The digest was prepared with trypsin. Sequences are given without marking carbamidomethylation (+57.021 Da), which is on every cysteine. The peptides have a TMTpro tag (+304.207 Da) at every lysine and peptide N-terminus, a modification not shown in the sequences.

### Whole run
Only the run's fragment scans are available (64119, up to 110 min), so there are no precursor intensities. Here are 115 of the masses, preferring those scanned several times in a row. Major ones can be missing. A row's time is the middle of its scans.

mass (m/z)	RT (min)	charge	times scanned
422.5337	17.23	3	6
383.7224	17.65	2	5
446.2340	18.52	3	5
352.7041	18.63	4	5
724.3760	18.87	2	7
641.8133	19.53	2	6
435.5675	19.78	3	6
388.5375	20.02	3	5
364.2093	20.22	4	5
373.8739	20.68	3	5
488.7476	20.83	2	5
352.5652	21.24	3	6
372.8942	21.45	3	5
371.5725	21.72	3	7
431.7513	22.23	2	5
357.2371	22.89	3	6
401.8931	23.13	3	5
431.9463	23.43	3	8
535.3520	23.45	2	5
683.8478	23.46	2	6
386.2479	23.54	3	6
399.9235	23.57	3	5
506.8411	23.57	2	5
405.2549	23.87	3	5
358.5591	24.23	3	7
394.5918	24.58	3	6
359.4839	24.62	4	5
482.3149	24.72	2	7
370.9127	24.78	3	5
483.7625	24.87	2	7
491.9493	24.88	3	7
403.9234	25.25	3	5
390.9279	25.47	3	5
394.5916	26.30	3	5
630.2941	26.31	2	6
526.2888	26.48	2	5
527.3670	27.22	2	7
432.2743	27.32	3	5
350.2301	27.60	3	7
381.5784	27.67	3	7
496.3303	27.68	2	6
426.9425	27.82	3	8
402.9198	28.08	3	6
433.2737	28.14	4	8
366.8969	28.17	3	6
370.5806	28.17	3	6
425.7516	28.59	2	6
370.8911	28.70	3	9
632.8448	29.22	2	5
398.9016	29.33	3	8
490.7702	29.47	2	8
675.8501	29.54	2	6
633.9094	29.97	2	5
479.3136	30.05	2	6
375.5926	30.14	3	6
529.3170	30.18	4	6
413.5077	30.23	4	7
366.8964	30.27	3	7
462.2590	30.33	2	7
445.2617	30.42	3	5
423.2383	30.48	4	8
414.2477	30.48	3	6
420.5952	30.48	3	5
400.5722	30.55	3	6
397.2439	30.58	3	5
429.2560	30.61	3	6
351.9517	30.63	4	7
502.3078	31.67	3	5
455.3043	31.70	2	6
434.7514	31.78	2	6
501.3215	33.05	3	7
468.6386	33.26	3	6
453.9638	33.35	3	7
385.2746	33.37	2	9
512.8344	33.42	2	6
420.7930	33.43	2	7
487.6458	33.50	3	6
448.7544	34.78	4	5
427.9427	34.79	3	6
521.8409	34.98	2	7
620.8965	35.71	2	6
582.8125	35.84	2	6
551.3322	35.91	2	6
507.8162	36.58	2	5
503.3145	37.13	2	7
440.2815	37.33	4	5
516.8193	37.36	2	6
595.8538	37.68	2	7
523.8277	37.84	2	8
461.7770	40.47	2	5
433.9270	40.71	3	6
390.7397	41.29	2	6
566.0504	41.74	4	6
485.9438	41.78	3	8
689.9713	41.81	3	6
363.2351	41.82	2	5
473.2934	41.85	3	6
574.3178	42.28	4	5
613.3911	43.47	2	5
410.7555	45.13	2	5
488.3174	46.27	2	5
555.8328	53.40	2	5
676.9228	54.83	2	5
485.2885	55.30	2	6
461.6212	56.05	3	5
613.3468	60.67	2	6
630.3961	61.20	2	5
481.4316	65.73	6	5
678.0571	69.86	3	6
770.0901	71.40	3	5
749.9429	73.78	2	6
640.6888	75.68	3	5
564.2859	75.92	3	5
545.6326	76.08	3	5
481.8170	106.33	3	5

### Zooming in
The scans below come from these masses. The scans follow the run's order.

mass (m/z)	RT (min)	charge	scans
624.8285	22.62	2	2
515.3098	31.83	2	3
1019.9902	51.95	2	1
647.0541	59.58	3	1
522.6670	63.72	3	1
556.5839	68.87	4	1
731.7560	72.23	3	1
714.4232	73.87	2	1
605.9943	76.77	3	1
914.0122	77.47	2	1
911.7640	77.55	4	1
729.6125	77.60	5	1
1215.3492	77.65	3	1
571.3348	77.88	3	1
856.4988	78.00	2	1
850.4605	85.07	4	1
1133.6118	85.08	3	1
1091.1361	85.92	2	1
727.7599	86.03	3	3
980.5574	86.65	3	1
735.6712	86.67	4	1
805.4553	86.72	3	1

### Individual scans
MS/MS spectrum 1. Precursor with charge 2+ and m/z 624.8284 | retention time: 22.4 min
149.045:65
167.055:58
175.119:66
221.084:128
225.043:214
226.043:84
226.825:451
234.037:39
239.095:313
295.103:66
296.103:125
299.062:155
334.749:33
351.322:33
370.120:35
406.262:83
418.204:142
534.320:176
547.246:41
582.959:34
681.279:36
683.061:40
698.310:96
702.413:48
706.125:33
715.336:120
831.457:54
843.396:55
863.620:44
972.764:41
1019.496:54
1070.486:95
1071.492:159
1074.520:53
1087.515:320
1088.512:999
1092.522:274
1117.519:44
Matched peaks: [(175.12, "y1"), (418.20, "y3"), (547.25, "y4"), (715.34, "y6"), (843.40, "y7"), (406.26, "b1"), (534.32, "b2"), (702.41, "b4"), (831.46, "b5"), (698.31, "y6-NH3")]
Candidate: TQPAENER, 0.99

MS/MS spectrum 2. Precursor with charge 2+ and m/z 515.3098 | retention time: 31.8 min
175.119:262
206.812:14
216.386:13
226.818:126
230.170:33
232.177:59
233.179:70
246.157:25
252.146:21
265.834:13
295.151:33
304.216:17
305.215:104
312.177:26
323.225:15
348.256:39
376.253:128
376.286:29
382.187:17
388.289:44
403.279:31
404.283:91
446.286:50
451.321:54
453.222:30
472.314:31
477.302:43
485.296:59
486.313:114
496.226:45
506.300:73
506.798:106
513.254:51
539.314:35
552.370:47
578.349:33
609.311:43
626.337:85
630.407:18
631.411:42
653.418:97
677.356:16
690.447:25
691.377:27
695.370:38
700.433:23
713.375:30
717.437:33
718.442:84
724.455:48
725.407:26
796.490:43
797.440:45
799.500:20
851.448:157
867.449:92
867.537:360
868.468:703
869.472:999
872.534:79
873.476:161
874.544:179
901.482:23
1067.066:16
Matched peaks: [(175.12, "y1"), (312.18, "y2"), (513.25, "y5"), (626.34, "y6"), (404.28, "b1"), (631.41, "b4"), (718.44, "b5"), (295.15, "y2-NH3"), (382.19, "y3-NH3"), (496.23, "y5-NH3"), (609.31, "y6-NH3"), (700.43, "b5-H2O"), (376.29, "a1"), (690.45, "a5"), (506.30, "p-H2O²⁺"), (506.80, "p-NH3²⁺"), (305.22, "intact tag")]
Candidate: VLGGSHR, 0.95

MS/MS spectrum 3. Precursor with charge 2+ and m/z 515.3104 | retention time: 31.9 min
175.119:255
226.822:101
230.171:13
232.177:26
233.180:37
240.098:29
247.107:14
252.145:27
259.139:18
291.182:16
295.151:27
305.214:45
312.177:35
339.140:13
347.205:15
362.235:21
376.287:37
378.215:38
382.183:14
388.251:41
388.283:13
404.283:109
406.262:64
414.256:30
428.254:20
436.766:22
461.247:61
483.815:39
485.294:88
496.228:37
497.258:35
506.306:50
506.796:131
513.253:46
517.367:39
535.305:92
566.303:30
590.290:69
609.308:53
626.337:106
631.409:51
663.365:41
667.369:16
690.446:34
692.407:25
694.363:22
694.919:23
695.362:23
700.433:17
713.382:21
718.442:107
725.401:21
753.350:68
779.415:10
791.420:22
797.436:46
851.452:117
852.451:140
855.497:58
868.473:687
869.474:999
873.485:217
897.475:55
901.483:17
Same precursor as scan 2 and at about the same time. The peaks in common include that scan's b1, b4, b5, y1, y2, y5 and y6.
Matched peaks: [(175.12, "y1"), (312.18, "y2"), (513.25, "y5"), (626.34, "y6"), (404.28, "b1"), (517.37, "b2"), (631.41, "b4"), (718.44, "b5"), (855.50, "b6"), (428.25, "b6²⁺"), (295.15, "y2-NH3"), (382.18, "y3-NH3"), (496.23, "y5-NH3"), (609.31, "y6-NH3"), (700.43, "b5-H2O"), (376.29, "a1"), (690.45, "a5"), (506.31, "p-H2O²⁺"), (506.80, "p-NH3²⁺"), (339.14, "GGSH internal"), (305.21, "intact tag")]
Candidate: VLGGSHR, 0.95
Likely also present: TEQQYENATR (3+), giving y3 347.21, y4 461.25, b2 535.31, y5 590.29, b3 663.37, y6 753.35, b4 791.42

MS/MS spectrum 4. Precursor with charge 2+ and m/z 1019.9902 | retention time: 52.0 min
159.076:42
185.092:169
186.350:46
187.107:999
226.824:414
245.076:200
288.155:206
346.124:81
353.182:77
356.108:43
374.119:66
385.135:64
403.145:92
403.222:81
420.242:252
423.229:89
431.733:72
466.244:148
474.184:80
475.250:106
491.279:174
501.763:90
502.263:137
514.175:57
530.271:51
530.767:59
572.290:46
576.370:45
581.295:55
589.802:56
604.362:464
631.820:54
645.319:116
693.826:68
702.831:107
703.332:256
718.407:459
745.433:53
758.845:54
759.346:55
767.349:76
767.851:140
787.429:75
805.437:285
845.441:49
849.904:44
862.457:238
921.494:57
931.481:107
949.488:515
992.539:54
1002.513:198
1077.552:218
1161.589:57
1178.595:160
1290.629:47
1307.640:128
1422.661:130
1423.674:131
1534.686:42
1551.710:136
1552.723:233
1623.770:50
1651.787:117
Matched peaks: [(187.11, "y2"), (288.16, "y3"), (420.24, "b1"), (491.28, "b2"), (604.36, "b3"), (718.41, "b4"), (805.44, "b5"), (862.46, "b6"), (949.49, "b7"), (1077.55, "b9"), (1178.60, "b10"), (1307.64, "b11"), (1422.66, "b12"), (1551.71, "b13"), (787.43, "b5-H2O"), (931.48, "b7-H2O"), (1002.51, "b8-H2O"), (1534.69, "b13-NH3"), (576.37, "a3"), (921.49, "a7"), (159.08, "SA internal"), (245.08, "ED internal"), (346.12, "TED internal"), (356.11, "EDE-H2O internal"), (374.12, "EDE internal"), (403.15, "GTED internal"), (1423.67, "b12 isotope"), (1552.72, "b13 isotope")]
Candidate: DALNSGSAGTEDEVTTPA, 0.99

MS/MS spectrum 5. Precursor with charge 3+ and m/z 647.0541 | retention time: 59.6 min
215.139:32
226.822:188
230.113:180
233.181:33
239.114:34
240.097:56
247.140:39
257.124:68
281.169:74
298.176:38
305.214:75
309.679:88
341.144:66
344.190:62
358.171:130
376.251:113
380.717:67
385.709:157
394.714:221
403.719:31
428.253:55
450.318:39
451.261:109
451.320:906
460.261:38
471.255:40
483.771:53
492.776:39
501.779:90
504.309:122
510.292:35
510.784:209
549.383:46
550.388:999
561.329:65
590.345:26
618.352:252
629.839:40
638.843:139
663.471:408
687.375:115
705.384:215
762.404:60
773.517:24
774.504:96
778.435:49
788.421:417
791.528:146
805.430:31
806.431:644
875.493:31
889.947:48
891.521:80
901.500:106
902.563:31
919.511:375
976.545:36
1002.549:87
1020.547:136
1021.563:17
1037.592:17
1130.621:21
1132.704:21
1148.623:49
Matched peaks: [(451.32, "y1"), (550.39, "y2"), (663.47, "y3"), (791.53, "y4"), (376.25, "b1"), (504.31, "b2"), (561.33, "b3"), (618.35, "b4"), (705.38, "b5"), (806.43, "b6"), (919.51, "b7"), (1148.62, "b9"), (773.52, "y4-H2O"), (774.50, "y4-NH3"), (902.56, "y5-NH3"), (687.38, "b5-H2O"), (788.42, "b6-H2O"), (901.50, "b7-H2O"), (1002.55, "b8-H2O"), (1130.62, "b9-H2O"), (778.44, "a6"), (891.52, "a7"), (215.14, "TI internal"), (230.11, "TQ internal"), (257.12, "QQ internal"), (358.17, "TQQ internal"), (471.26, "ITQQ internal"), (305.21, "intact tag")]
Candidate: AQGGSTITQQLVK, 0.99

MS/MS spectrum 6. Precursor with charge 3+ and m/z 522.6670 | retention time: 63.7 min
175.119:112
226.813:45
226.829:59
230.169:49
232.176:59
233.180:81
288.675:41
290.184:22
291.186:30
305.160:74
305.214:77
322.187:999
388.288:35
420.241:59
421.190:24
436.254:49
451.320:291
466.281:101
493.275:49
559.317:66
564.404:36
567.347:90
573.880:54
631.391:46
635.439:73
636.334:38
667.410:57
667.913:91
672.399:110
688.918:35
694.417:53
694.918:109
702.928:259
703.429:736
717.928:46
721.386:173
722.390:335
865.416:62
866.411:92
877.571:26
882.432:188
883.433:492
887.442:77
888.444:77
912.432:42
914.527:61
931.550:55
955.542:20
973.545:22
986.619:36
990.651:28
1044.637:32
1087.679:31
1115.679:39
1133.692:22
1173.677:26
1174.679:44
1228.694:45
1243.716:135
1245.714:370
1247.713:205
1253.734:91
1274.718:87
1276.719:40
Matched peaks: [(451.32, "y1"), (635.44, "y3"), (877.57, "y5"), (990.65, "y6"), (573.88, "y7²⁺"), (420.24, "b1"), (288.68, "b2²⁺"), (931.55, "b5"), (466.28, "b5²⁺"), (1044.64, "b6"), (1115.68, "b7"), (559.32, "b2-NH3"), (672.40, "b3-NH3"), (914.53, "b5-NH3"), (1087.68, "a7"), (305.21, "intact tag")]
Candidate: DRILELAK, 0.90

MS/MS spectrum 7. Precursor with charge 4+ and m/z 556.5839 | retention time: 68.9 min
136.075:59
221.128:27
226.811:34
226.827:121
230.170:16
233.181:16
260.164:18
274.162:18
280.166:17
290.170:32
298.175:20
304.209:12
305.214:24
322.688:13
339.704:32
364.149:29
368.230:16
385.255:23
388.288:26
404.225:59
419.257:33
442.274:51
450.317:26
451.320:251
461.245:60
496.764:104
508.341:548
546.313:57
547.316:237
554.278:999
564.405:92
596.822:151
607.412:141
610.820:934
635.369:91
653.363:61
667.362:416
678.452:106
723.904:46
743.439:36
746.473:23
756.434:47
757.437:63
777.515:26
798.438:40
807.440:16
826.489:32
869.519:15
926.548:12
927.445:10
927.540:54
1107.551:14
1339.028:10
Matched peaks: [(451.32, "y1"), (508.34, "y2"), (607.41, "y3"), (304.21, "y3²⁺"), (678.45, "y4"), (777.52, "y5"), (442.27, "b1"), (290.17, "b2²⁺"), (339.70, "b3²⁺"), (807.44, "b4"), (404.23, "b4²⁺"), (461.25, "b5²⁺"), (496.76, "b6²⁺"), (1107.55, "b7"), (554.28, "b7²⁺"), (610.82, "b8²⁺"), (667.36, "b9²⁺"), (723.90, "b10²⁺"), (305.21, "intact tag")]
Candidate: HHVENADLLIVAVGK, 0.99

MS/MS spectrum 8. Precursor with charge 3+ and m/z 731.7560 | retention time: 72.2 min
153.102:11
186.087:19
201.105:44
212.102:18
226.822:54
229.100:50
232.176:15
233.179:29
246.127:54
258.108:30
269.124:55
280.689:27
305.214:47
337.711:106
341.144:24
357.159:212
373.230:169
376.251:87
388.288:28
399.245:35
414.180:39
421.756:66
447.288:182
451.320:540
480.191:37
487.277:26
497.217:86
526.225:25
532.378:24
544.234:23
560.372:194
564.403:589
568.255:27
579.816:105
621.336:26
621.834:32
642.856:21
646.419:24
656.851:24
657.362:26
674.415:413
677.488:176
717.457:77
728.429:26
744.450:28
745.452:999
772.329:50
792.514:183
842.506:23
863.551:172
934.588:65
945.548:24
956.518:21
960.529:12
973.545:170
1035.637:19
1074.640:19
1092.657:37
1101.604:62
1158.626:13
Matched peaks: [(451.32, "y1"), (564.40, "y2"), (677.49, "y3"), (792.51, "y4"), (863.55, "y5"), (934.59, "y6"), (1035.64, "y7"), (1092.66, "y8"), (376.25, "b1"), (447.29, "b2"), (560.37, "b3"), (674.42, "b4"), (745.45, "b5"), (842.51, "b6"), (973.55, "b7"), (1101.60, "b8"), (1158.63, "b9"), (1074.64, "y8-H2O"), (728.43, "b5-NH3"), (956.52, "b7-NH3"), (532.38, "a3"), (646.42, "a4"), (717.46, "a5"), (945.55, "a7"), (186.09, "NA internal"), (201.11, "PM-CO internal"), (229.10, "PM internal"), (258.11, "AAD internal"), (357.16, "PMQ internal"), (414.18, "NAPM internal"), (305.21, "intact tag")]
Candidate: AAINAPMQGTAADIIK, 0.99

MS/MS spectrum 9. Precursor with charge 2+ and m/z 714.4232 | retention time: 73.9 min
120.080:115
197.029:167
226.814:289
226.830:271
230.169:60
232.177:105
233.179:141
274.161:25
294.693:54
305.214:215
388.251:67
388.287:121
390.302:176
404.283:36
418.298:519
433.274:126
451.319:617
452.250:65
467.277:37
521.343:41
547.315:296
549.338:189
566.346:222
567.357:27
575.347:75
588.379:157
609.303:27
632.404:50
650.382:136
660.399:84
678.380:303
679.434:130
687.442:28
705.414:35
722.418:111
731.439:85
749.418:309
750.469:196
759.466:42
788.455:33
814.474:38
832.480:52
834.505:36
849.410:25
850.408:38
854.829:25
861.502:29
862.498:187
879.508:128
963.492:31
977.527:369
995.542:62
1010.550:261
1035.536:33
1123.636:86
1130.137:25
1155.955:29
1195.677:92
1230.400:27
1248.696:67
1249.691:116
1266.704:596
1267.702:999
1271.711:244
Matched peaks: [(451.32, "y1"), (566.35, "y2"), (679.43, "y3"), (750.47, "y4"), (879.51, "y5"), (1010.55, "y6"), (418.30, "b1"), (549.34, "b2"), (678.38, "b3"), (749.42, "b4"), (862.50, "b5"), (977.53, "b6"), (861.50, "y5-H2O"), (390.30, "a1"), (521.34, "a2"), (650.38, "a3"), (834.51, "a5"), (705.41, "p-H2O²⁺"), (305.21, "intact tag")]
Candidate: LMEALDK, 0.99

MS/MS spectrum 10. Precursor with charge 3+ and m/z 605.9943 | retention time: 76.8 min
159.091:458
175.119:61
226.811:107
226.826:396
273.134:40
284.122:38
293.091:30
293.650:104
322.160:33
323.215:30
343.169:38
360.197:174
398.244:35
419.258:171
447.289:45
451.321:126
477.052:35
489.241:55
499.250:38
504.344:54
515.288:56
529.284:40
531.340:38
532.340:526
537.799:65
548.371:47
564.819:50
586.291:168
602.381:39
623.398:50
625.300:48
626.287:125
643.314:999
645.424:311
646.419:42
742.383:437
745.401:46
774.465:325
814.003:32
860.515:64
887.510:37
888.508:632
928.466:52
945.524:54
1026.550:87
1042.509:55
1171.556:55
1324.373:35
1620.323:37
Matched peaks: [(175.12, "y1"), (360.20, "y3"), (489.24, "y4"), (586.29, "y5"), (293.65, "y5²⁺"), (643.31, "y6"), (322.16, "y6²⁺"), (742.38, "y7"), (928.47, "y8"), (1042.51, "y9"), (1171.56, "y10"), (419.26, "b1"), (532.34, "b2"), (645.42, "b3"), (774.47, "b4"), (888.51, "b5"), (343.17, "y3-NH3"), (625.30, "y6-H2O"), (626.29, "y6-NH3"), (504.34, "a2"), (860.52, "a5"), (284.12, "GPE internal"), (159.09, "W immonium")]
Candidate: NILENWVGPEGQR, 0.99

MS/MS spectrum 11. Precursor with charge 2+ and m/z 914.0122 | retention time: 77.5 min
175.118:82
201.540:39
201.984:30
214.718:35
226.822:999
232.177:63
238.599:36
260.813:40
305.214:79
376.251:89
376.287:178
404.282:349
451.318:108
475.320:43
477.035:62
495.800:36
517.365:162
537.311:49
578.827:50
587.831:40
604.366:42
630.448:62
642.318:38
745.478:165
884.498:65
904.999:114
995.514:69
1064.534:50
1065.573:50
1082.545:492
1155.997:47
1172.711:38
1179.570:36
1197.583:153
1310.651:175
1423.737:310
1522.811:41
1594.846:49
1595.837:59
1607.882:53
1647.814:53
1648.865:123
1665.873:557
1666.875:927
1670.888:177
Matched peaks: [(175.12, "y1"), (995.51, "y9"), (1082.55, "y10"), (1310.65, "y12"), (1423.74, "y13"), (404.28, "b1"), (517.37, "b2"), (630.45, "b3"), (745.48, "b4"), (1064.53, "y10-H2O"), (1179.57, "y11-H2O"), (376.29, "a1"), (905.00, "p-H2O²⁺"), (305.21, "intact tag")]
Candidate: VILDSGTTTFEIAR, 0.90

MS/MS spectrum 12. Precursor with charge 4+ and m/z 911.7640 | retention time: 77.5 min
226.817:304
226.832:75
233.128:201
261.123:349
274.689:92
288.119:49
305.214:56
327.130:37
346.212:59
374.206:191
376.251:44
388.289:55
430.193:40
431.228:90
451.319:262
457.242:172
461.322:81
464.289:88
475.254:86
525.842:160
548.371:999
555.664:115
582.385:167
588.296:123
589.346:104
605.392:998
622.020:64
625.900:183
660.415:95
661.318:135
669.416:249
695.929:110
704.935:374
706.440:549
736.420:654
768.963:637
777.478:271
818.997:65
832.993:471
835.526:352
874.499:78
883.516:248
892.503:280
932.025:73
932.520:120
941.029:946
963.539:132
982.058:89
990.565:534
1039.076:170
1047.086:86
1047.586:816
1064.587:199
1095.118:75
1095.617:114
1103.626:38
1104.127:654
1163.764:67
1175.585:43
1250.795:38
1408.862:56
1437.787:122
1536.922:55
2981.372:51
Matched peaks: [(451.32, "y1"), (548.37, "y2"), (274.69, "y2²⁺"), (605.39, "y3"), (706.44, "y4"), (777.48, "y5"), (892.50, "y6"), (963.54, "y7"), (1064.59, "y8"), (1437.79, "y11"), (376.25, "b1"), (461.32, "b3²⁺"), (525.84, "b4²⁺"), (1163.76, "b5"), (582.39, "b5²⁺"), (1250.80, "b6"), (625.90, "b6²⁺"), (669.42, "b7²⁺"), (1408.86, "b8"), (704.94, "b8²⁺"), (1536.92, "b9"), (768.96, "b9²⁺"), (832.99, "b10²⁺"), (883.52, "b11²⁺"), (941.03, "b12²⁺"), (990.57, "b13²⁺"), (1047.59, "b14²⁺"), (1104.13, "b15²⁺"), (874.50, "y6-H2O"), (660.42, "b7-H2O²⁺"), (695.93, "b8-H2O²⁺"), (932.03, "b12-H2O²⁺"), (932.52, "b12-NH3²⁺"), (982.06, "b13-NH3²⁺"), (1039.08, "b14-NH3²⁺"), (1095.12, "b15-H2O²⁺"), (1095.62, "b15-NH3²⁺"), (233.13, "PY-CO internal"), (261.12, "PY internal"), (288.12, "TAD internal"), (374.21, "LPY internal"), (430.19, "TDVN internal"), (475.25, "PYIT internal"), (661.32, "PYITAD internal"), (305.21, "intact tag")]
Candidate: AKIELSSAQQTDVNLPYITADATGPK, 0.99

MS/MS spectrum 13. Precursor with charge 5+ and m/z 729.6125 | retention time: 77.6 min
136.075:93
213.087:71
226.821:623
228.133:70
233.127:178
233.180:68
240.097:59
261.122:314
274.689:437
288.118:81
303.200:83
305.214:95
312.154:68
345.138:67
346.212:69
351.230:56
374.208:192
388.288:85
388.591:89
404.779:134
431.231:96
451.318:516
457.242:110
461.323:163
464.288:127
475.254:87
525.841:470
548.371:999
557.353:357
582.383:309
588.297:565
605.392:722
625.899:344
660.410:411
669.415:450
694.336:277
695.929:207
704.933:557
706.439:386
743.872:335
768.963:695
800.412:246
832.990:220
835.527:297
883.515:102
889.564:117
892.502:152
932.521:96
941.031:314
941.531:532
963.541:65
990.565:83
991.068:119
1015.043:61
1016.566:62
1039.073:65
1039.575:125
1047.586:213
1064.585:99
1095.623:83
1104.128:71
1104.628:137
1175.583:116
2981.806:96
The same neutral mass as scan 12, at another charge and at about the same time. The peaks in common include that scan's y1, y2, y2²⁺, y3, y4, y6, y7 and y8.
Matched peaks: [(451.32, "y1"), (548.37, "y2"), (274.69, "y2²⁺"), (605.39, "y3"), (303.20, "y3²⁺"), (706.44, "y4"), (892.50, "y6"), (963.54, "y7"), (1064.59, "y8"), (404.78, "b2²⁺"), (461.32, "b3²⁺"), (525.84, "b4²⁺"), (582.38, "b5²⁺"), (625.90, "b6²⁺"), (669.42, "b7²⁺"), (704.93, "b8²⁺"), (768.96, "b9²⁺"), (832.99, "b10²⁺"), (883.52, "b11²⁺"), (941.03, "b12²⁺"), (990.57, "b13²⁺"), (1047.59, "b14²⁺"), (1104.13, "b15²⁺"), (660.41, "b7-H2O²⁺"), (695.93, "b8-H2O²⁺"), (932.52, "b12-NH3²⁺"), (1039.07, "b14-NH3²⁺"), (1095.62, "b15-NH3²⁺"), (228.13, "NL internal"), (233.13, "PY-CO internal"), (261.12, "PY internal"), (288.12, "TAD internal"), (345.14, "QTD internal"), (374.21, "LPY internal"), (475.25, "PYIT internal"), (136.08, "Y immonium"), (305.21, "intact tag"), (941.53, "b12²⁺ isotope"), (991.07, "b13²⁺ isotope"), (1039.58, "b14-NH3²⁺ isotope"), (1104.63, "b15²⁺ isotope")]
Candidate: AKIELSSAQQTDVNLPYITADATGPK, 0.99

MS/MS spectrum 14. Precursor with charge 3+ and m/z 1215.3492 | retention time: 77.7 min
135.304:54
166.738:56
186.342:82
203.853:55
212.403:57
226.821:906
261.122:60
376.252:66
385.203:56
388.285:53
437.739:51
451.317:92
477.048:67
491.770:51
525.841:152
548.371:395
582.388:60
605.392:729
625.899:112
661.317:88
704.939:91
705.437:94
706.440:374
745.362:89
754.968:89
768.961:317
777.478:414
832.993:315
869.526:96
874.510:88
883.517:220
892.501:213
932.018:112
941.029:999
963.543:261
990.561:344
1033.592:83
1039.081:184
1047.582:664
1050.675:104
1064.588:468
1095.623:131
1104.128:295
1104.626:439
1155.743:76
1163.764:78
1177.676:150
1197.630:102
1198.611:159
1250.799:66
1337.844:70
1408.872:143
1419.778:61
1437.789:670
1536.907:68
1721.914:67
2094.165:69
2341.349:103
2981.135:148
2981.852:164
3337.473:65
Same neutral mass as scan 13, at another charge and at about the same time. The peaks in common include scan 13's b15²⁺, y1, y2, y3, y4, y6, y7 and y8.
Matched peaks: [(451.32, "y1"), (548.37, "y2"), (605.39, "y3"), (706.44, "y4"), (777.48, "y5"), (892.50, "y6"), (963.54, "y7"), (1064.59, "y8"), (1177.68, "y9"), (1437.79, "y11"), (1197.63, "y20²⁺"), (376.25, "b1"), (1050.68, "b4"), (525.84, "b4²⁺"), (1163.76, "b5"), (582.39, "b5²⁺"), (1250.80, "b6"), (625.90, "b6²⁺"), (1337.84, "b7"), (1408.87, "b8"), (704.94, "b8²⁺"), (1536.91, "b9"), (768.96, "b9²⁺"), (832.99, "b10²⁺"), (883.52, "b11²⁺"), (941.03, "b12²⁺"), (990.56, "b13²⁺"), (2094.17, "b14"), (1047.58, "b14²⁺"), (1104.13, "b15²⁺"), (1419.78, "y11-H2O"), (932.02, "b12-H2O²⁺"), (1039.08, "b14-NH3²⁺"), (1095.62, "b15-NH3²⁺"), (261.12, "PY internal"), (661.32, "PYITAD internal"), (705.44, "b8²⁺ isotope"), (1104.63, "b15²⁺ isotope")]
Candidate: AKIELSSAQQTDVNLPYITADATGPK, 0.99

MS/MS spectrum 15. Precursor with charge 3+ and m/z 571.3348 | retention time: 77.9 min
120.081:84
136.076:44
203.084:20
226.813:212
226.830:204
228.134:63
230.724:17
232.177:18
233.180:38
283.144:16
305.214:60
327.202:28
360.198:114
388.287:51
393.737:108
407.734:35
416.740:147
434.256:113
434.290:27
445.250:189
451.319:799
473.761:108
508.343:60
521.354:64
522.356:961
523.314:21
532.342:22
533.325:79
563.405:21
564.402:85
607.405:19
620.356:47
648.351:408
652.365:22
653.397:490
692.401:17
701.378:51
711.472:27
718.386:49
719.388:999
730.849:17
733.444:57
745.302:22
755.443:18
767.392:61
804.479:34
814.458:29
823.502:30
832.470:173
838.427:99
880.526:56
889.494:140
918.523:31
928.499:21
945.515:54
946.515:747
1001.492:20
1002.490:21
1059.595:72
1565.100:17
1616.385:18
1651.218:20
Matched peaks: [(451.32, "y1"), (522.36, "y2"), (653.40, "y3"), (327.20, "y3²⁺"), (823.50, "y5"), (880.53, "y6"), (434.26, "b1"), (533.33, "b2"), (648.35, "b3"), (719.39, "b4"), (832.47, "b5"), (889.49, "b6"), (946.52, "b7"), (1059.60, "b8"), (434.29, "y1-NH3"), (701.38, "b4-H2O"), (814.46, "b5-H2O"), (928.50, "b7-H2O"), (620.36, "a3"), (804.48, "a5"), (918.52, "a7"), (203.08, "MA internal"), (228.13, "LGG internal"), (305.21, "intact tag")]
Candidate: EVDALGGLMAK, 0.99

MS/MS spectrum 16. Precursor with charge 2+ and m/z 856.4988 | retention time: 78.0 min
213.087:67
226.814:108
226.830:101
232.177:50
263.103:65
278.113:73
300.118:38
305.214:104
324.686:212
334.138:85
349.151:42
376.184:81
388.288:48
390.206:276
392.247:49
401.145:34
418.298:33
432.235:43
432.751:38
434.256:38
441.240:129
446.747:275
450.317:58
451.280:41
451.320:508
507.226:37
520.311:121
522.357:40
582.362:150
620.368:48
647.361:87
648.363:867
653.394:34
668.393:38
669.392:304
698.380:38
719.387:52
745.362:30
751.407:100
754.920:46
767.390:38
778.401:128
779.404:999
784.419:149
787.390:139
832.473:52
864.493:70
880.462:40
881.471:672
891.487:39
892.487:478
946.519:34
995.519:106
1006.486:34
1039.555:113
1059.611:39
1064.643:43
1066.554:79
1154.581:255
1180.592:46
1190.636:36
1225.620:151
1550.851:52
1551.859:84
The same neutral mass as scan 15, in a different charge state and at about the same time. The peaks in common include scan 15's b3, b4, b5, b7, b8, y1, y2 and y3.
Matched peaks: [(451.32, "y1"), (522.36, "y2"), (653.39, "y3"), (1064.64, "y8"), (434.26, "b1"), (648.36, "b3"), (719.39, "b4"), (832.47, "b5"), (946.52, "b7"), (1059.61, "b8"), (1190.64, "b9"), (305.21, "intact tag")]
Candidate: EVDALGGLMAK, 0.99

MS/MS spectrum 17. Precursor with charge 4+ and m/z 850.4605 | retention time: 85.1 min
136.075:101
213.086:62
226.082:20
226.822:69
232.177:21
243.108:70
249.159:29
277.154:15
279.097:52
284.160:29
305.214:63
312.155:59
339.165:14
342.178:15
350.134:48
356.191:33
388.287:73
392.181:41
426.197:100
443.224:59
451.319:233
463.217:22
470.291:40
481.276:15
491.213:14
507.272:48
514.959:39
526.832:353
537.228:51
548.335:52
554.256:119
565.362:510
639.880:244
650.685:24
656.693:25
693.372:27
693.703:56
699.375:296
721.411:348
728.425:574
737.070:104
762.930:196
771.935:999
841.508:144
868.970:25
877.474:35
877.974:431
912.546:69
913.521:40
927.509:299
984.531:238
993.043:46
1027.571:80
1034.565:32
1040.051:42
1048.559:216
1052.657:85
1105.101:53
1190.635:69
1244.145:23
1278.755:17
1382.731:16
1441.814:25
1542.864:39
Matched peaks: [(451.32, "y1"), (565.36, "y2"), (728.43, "y3"), (841.51, "y4"), (912.55, "y5"), (1027.57, "y6"), (1190.64, "y7"), (507.27, "b2"), (470.29, "b3²⁺"), (1052.66, "b4"), (526.83, "b4²⁺"), (1278.76, "b6"), (639.88, "b6²⁺"), (1441.81, "b7"), (721.41, "b7²⁺"), (1542.86, "b8"), (771.94, "b8²⁺"), (877.97, "b10²⁺"), (927.51, "b11²⁺"), (984.53, "b12²⁺"), (1048.56, "b13²⁺"), (1105.10, "b14²⁺"), (1244.15, "b16²⁺"), (548.34, "y2-NH3"), (762.93, "b8-H2O²⁺"), (868.97, "b10-H2O²⁺"), (1040.05, "b13-NH3²⁺"), (213.09, "PD internal"), (243.11, "NQ internal"), (249.16, "LY-CO internal"), (277.15, "LY internal"), (279.10, "YD internal"), (312.16, "PDV internal"), (342.18, "VNQ internal"), (350.13, "YDA internal"), (356.19, "NQL internal"), (392.18, "LYD internal"), (426.20, "PDVN internal"), (463.22, "LYDA internal"), (491.21, "PEYT internal"), (554.26, "PDVNQ internal"), (136.08, "Y immonium"), (305.21, "intact tag")]
Candidate: SDKLPEYTPDVNQLYDALYNK, 0.99

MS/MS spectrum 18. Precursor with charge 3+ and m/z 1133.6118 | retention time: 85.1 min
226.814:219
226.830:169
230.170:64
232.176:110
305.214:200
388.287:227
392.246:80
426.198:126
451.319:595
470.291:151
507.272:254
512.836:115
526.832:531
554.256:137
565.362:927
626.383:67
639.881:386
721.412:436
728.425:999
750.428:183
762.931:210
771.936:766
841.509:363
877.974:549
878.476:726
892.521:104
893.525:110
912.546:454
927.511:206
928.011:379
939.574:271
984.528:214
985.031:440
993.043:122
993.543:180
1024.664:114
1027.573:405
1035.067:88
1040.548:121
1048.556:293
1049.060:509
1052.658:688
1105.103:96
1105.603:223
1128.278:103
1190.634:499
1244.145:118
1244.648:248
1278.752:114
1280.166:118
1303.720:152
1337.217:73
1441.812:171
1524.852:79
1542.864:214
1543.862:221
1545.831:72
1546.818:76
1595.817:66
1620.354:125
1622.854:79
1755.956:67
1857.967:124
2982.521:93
Same neutral mass as scan 17, in a different charge state and at about the same time. The peaks in common include that scan's b16²⁺, y1, y2, y3, y4, y5, y6 and y7.
Matched peaks: [(451.32, "y1"), (565.36, "y2"), (728.43, "y3"), (841.51, "y4"), (912.55, "y5"), (1027.57, "y6"), (1190.63, "y7"), (1303.72, "y8"), (1545.83, "y10"), (392.25, "b1"), (507.27, "b2"), (939.57, "b3"), (470.29, "b3²⁺"), (1052.66, "b4"), (526.83, "b4²⁺"), (1278.75, "b6"), (639.88, "b6²⁺"), (1441.81, "b7"), (721.41, "b7²⁺"), (1542.86, "b8"), (771.94, "b8²⁺"), (877.97, "b10²⁺"), (927.51, "b11²⁺"), (984.53, "b12²⁺"), (1048.56, "b13²⁺"), (1105.10, "b14²⁺"), (1244.15, "b16²⁺"), (1524.85, "b8-H2O"), (762.93, "b8-H2O²⁺"), (1024.66, "a4"), (426.20, "PDVN internal"), (554.26, "PDVNQ internal"), (305.21, "intact tag"), (878.48, "b10²⁺ isotope"), (928.01, "b11²⁺ isotope"), (985.03, "b12²⁺ isotope"), (1049.06, "b13²⁺ isotope"), (1105.60, "b14²⁺ isotope"), (1244.65, "b16²⁺ isotope"), (1543.86, "b8 isotope")]
Candidate: SDKLPEYTPDVNQLYDALYNK, 0.99

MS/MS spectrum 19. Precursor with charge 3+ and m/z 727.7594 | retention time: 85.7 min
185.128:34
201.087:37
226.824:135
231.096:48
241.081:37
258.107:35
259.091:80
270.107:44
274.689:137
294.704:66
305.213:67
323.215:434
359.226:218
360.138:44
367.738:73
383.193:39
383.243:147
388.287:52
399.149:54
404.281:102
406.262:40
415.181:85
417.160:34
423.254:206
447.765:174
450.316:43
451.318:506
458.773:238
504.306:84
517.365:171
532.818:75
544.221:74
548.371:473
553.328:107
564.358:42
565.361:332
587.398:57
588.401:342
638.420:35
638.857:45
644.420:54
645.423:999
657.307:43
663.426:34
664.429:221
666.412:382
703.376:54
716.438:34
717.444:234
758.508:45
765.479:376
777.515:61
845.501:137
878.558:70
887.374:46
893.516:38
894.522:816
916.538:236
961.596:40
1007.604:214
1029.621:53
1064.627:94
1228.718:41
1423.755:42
Matched peaks: [(451.32, "y1"), (548.37, "y2"), (274.69, "y2²⁺"), (645.42, "y3"), (323.22, "y3²⁺"), (758.51, "y4"), (406.26, "b1"), (553.33, "b2"), (666.41, "b3"), (765.48, "b4"), (894.52, "b5"), (1007.60, "b6"), (1064.63, "b7"), (1423.76, "b10"), (638.42, "a3"), (231.10, "TE internal"), (241.08, "EE-H2O internal"), (259.09, "EE internal"), (360.14, "TEE internal"), (417.16, "GTEE internal"), (305.21, "intact tag")]
Candidate: TFLVEIGTEELPPK, 0.99
Likely also present: VLAEQALAQPTTDELM[+15.9949]TLVNK (4+), giving b2 517.37, y2 565.36, b3 588.40, y3 664.43, b4 717.44, y4 777.52, b5 845.50, y5 878.56, b6 916.54, b7 1029.62, b9 1228.72

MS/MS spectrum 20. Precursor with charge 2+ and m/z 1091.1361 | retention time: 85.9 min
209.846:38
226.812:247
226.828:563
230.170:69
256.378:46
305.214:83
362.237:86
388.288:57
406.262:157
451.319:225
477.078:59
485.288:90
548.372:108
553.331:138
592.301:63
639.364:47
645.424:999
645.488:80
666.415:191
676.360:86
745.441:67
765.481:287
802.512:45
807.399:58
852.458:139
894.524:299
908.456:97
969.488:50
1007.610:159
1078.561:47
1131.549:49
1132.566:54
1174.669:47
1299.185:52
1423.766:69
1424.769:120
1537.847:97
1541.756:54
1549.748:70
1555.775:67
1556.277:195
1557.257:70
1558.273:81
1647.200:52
Same neutral mass as scan 19, at another charge and at about the same time. The peaks in common include scan 19's b3, b4, b5, b6, b10, y1, y2 and y3.
Matched peaks: [(451.32, "y1"), (548.37, "y2"), (645.42, "y3"), (1174.67, "y8"), (406.26, "b1"), (553.33, "b2"), (666.42, "b3"), (765.48, "b4"), (894.52, "b5"), (1007.61, "b6"), (1423.77, "b10"), (305.21, "intact tag")]
Candidate: TFLVEIGTEELPPK, 0.99

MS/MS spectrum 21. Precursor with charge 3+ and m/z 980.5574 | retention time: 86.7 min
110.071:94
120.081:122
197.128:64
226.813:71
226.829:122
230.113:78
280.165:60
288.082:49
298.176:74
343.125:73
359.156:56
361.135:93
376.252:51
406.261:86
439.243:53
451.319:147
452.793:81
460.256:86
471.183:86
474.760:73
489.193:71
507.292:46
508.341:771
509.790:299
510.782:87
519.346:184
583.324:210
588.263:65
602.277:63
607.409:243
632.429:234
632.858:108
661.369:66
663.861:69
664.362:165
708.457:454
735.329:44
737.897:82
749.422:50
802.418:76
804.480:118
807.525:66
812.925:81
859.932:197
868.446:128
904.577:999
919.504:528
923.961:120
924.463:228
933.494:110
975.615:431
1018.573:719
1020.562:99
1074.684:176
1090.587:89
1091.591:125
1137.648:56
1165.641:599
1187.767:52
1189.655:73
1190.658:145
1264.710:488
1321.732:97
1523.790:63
Matched peaks: [(451.32, "y1"), (508.34, "y2"), (607.41, "y3"), (708.46, "y4"), (807.53, "y5"), (904.58, "y6"), (452.79, "y6²⁺"), (975.62, "y7"), (1074.68, "y8"), (1187.77, "y9"), (406.26, "b1"), (519.35, "b2"), (632.43, "b3"), (804.48, "b5"), (919.50, "b6"), (1018.57, "b7"), (1165.64, "b8"), (1264.71, "b9"), (1321.73, "b10"), (1523.79, "b12"), (1137.65, "a8"), (197.13, "PV internal"), (230.11, "TQ internal"), (280.17, "PVT-H2O internal"), (288.08, "GDD internal"), (298.18, "PVT internal"), (359.16, "VGSD internal"), (361.14, "GSDT internal"), (120.08, "F immonium")]
Candidate: TIIGDDVFVGSDTQLVAPVTVGK, 0.99

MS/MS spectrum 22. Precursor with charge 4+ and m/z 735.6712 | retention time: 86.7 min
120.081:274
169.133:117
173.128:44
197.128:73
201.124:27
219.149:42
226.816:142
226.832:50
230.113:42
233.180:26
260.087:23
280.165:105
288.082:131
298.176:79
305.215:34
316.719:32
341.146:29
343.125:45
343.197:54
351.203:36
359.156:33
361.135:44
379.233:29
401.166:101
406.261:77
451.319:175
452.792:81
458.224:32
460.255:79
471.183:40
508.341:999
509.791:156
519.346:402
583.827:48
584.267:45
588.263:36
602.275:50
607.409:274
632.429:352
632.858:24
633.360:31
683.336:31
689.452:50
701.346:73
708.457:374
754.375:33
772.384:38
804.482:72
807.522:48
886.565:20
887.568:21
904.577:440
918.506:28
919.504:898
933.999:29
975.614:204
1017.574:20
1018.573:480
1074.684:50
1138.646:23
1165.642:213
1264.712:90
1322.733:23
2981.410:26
The same neutral mass as scan 21, in a different charge state and at about the same time. Recurring here: scan 21's y2, y3, y4, y5, y6, y6²⁺, y7 and y8.
Matched peaks: [(451.32, "y1"), (508.34, "y2"), (607.41, "y3"), (708.46, "y4"), (807.52, "y5"), (904.58, "y6"), (452.79, "y6²⁺"), (975.61, "y7"), (1074.68, "y8"), (406.26, "b1"), (519.35, "b2"), (632.43, "b3"), (689.45, "b4"), (804.48, "b5"), (919.50, "b6"), (1018.57, "b7"), (1165.64, "b8"), (1264.71, "b9"), (886.57, "y6-H2O"), (169.13, "PV-CO internal"), (173.13, "VT-CO internal"), (197.13, "PV internal"), (201.12, "VT internal"), (230.11, "TQ internal"), (260.09, "GSD internal"), (280.17, "PVT-H2O internal"), (288.08, "GDD internal"), (298.18, "PVT internal"), (343.20, "TQL internal"), (359.16, "VGSD internal"), (361.14, "GSDT internal"), (401.17, "IGDD internal"), (458.22, "DTQL internal"), (120.08, "F immonium"), (305.22, "intact tag"), (887.57, "y6-H2O isotope")]
Candidate: TIIGDDVFVGSDTQLVAPVTVGK, 0.99

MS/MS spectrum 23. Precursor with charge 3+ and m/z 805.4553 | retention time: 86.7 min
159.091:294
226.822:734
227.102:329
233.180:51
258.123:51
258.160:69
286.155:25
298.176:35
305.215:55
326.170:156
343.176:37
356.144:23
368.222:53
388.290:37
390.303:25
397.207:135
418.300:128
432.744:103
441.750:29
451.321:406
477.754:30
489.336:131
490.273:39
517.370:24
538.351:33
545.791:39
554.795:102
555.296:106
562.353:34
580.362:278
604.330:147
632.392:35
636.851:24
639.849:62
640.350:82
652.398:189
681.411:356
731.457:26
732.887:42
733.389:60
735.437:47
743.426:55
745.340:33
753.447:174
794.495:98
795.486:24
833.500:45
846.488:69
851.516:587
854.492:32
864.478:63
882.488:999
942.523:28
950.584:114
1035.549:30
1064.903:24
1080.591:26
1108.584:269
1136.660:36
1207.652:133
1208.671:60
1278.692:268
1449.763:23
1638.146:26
Matched peaks: [(451.32, "y1"), (580.36, "y2"), (681.41, "y3"), (794.50, "y4"), (851.52, "y5"), (950.58, "y6"), (1136.66, "y7"), (418.30, "b1"), (489.34, "b2"), (652.40, "b3"), (753.45, "b4"), (882.49, "b5"), (1108.58, "b7"), (1207.65, "b8"), (1278.69, "b9"), (562.35, "y2-H2O"), (833.50, "y5-H2O"), (735.44, "b4-H2O"), (864.48, "b5-H2O"), (390.30, "a1"), (854.49, "a5"), (1080.59, "a7"), (227.10, "EP internal"), (258.12, "AW internal"), (258.16, "WV-CO internal"), (286.16, "WV internal"), (326.17, "PEV internal"), (343.18, "WVG internal"), (356.14, "EPE internal"), (397.21, "PEVA internal"), (159.09, "W immonium"), (305.22, "intact tag")]
Candidate: IAYTEPEVAWVGLTEK, 0.99

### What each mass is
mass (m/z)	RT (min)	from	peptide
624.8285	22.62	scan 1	TQPAENER
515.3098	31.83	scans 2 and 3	VLGGSHR
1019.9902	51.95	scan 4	DALNSGSAGTEDEVTTPA
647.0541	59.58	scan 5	AQGGSTITQQLVK
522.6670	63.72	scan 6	DRILELAK
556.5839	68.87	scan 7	HHVENADLLIVAVGK
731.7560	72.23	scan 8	AAINAPMQGTAADIIK
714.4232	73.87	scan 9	LMEALDK
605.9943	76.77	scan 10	NILENWVGPEGQR
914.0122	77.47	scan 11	VILDSGTTTFEIAR
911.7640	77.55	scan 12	AKIELSSAQQTDVNLPYITADATGPK
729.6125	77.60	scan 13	AKIELSSAQQTDVNLPYITADATGPK
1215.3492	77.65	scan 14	AKIELSSAQQTDVNLPYITADATGPK
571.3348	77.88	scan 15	EVDALGGLMAK
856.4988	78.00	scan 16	EVDALGGLMAK
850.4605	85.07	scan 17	SDKLPEYTPDVNQLYDALYNK
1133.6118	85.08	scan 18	SDKLPEYTPDVNQLYDALYNK
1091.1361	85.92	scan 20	TFLVEIGTEELPPK
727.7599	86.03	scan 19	TFLVEIGTEELPPK
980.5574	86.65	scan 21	TIIGDDVFVGSDTQLVAPVTVGK
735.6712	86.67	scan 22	TIIGDDVFVGSDTQLVAPVTVGK
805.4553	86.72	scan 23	IAYTEPEVAWVGLTEK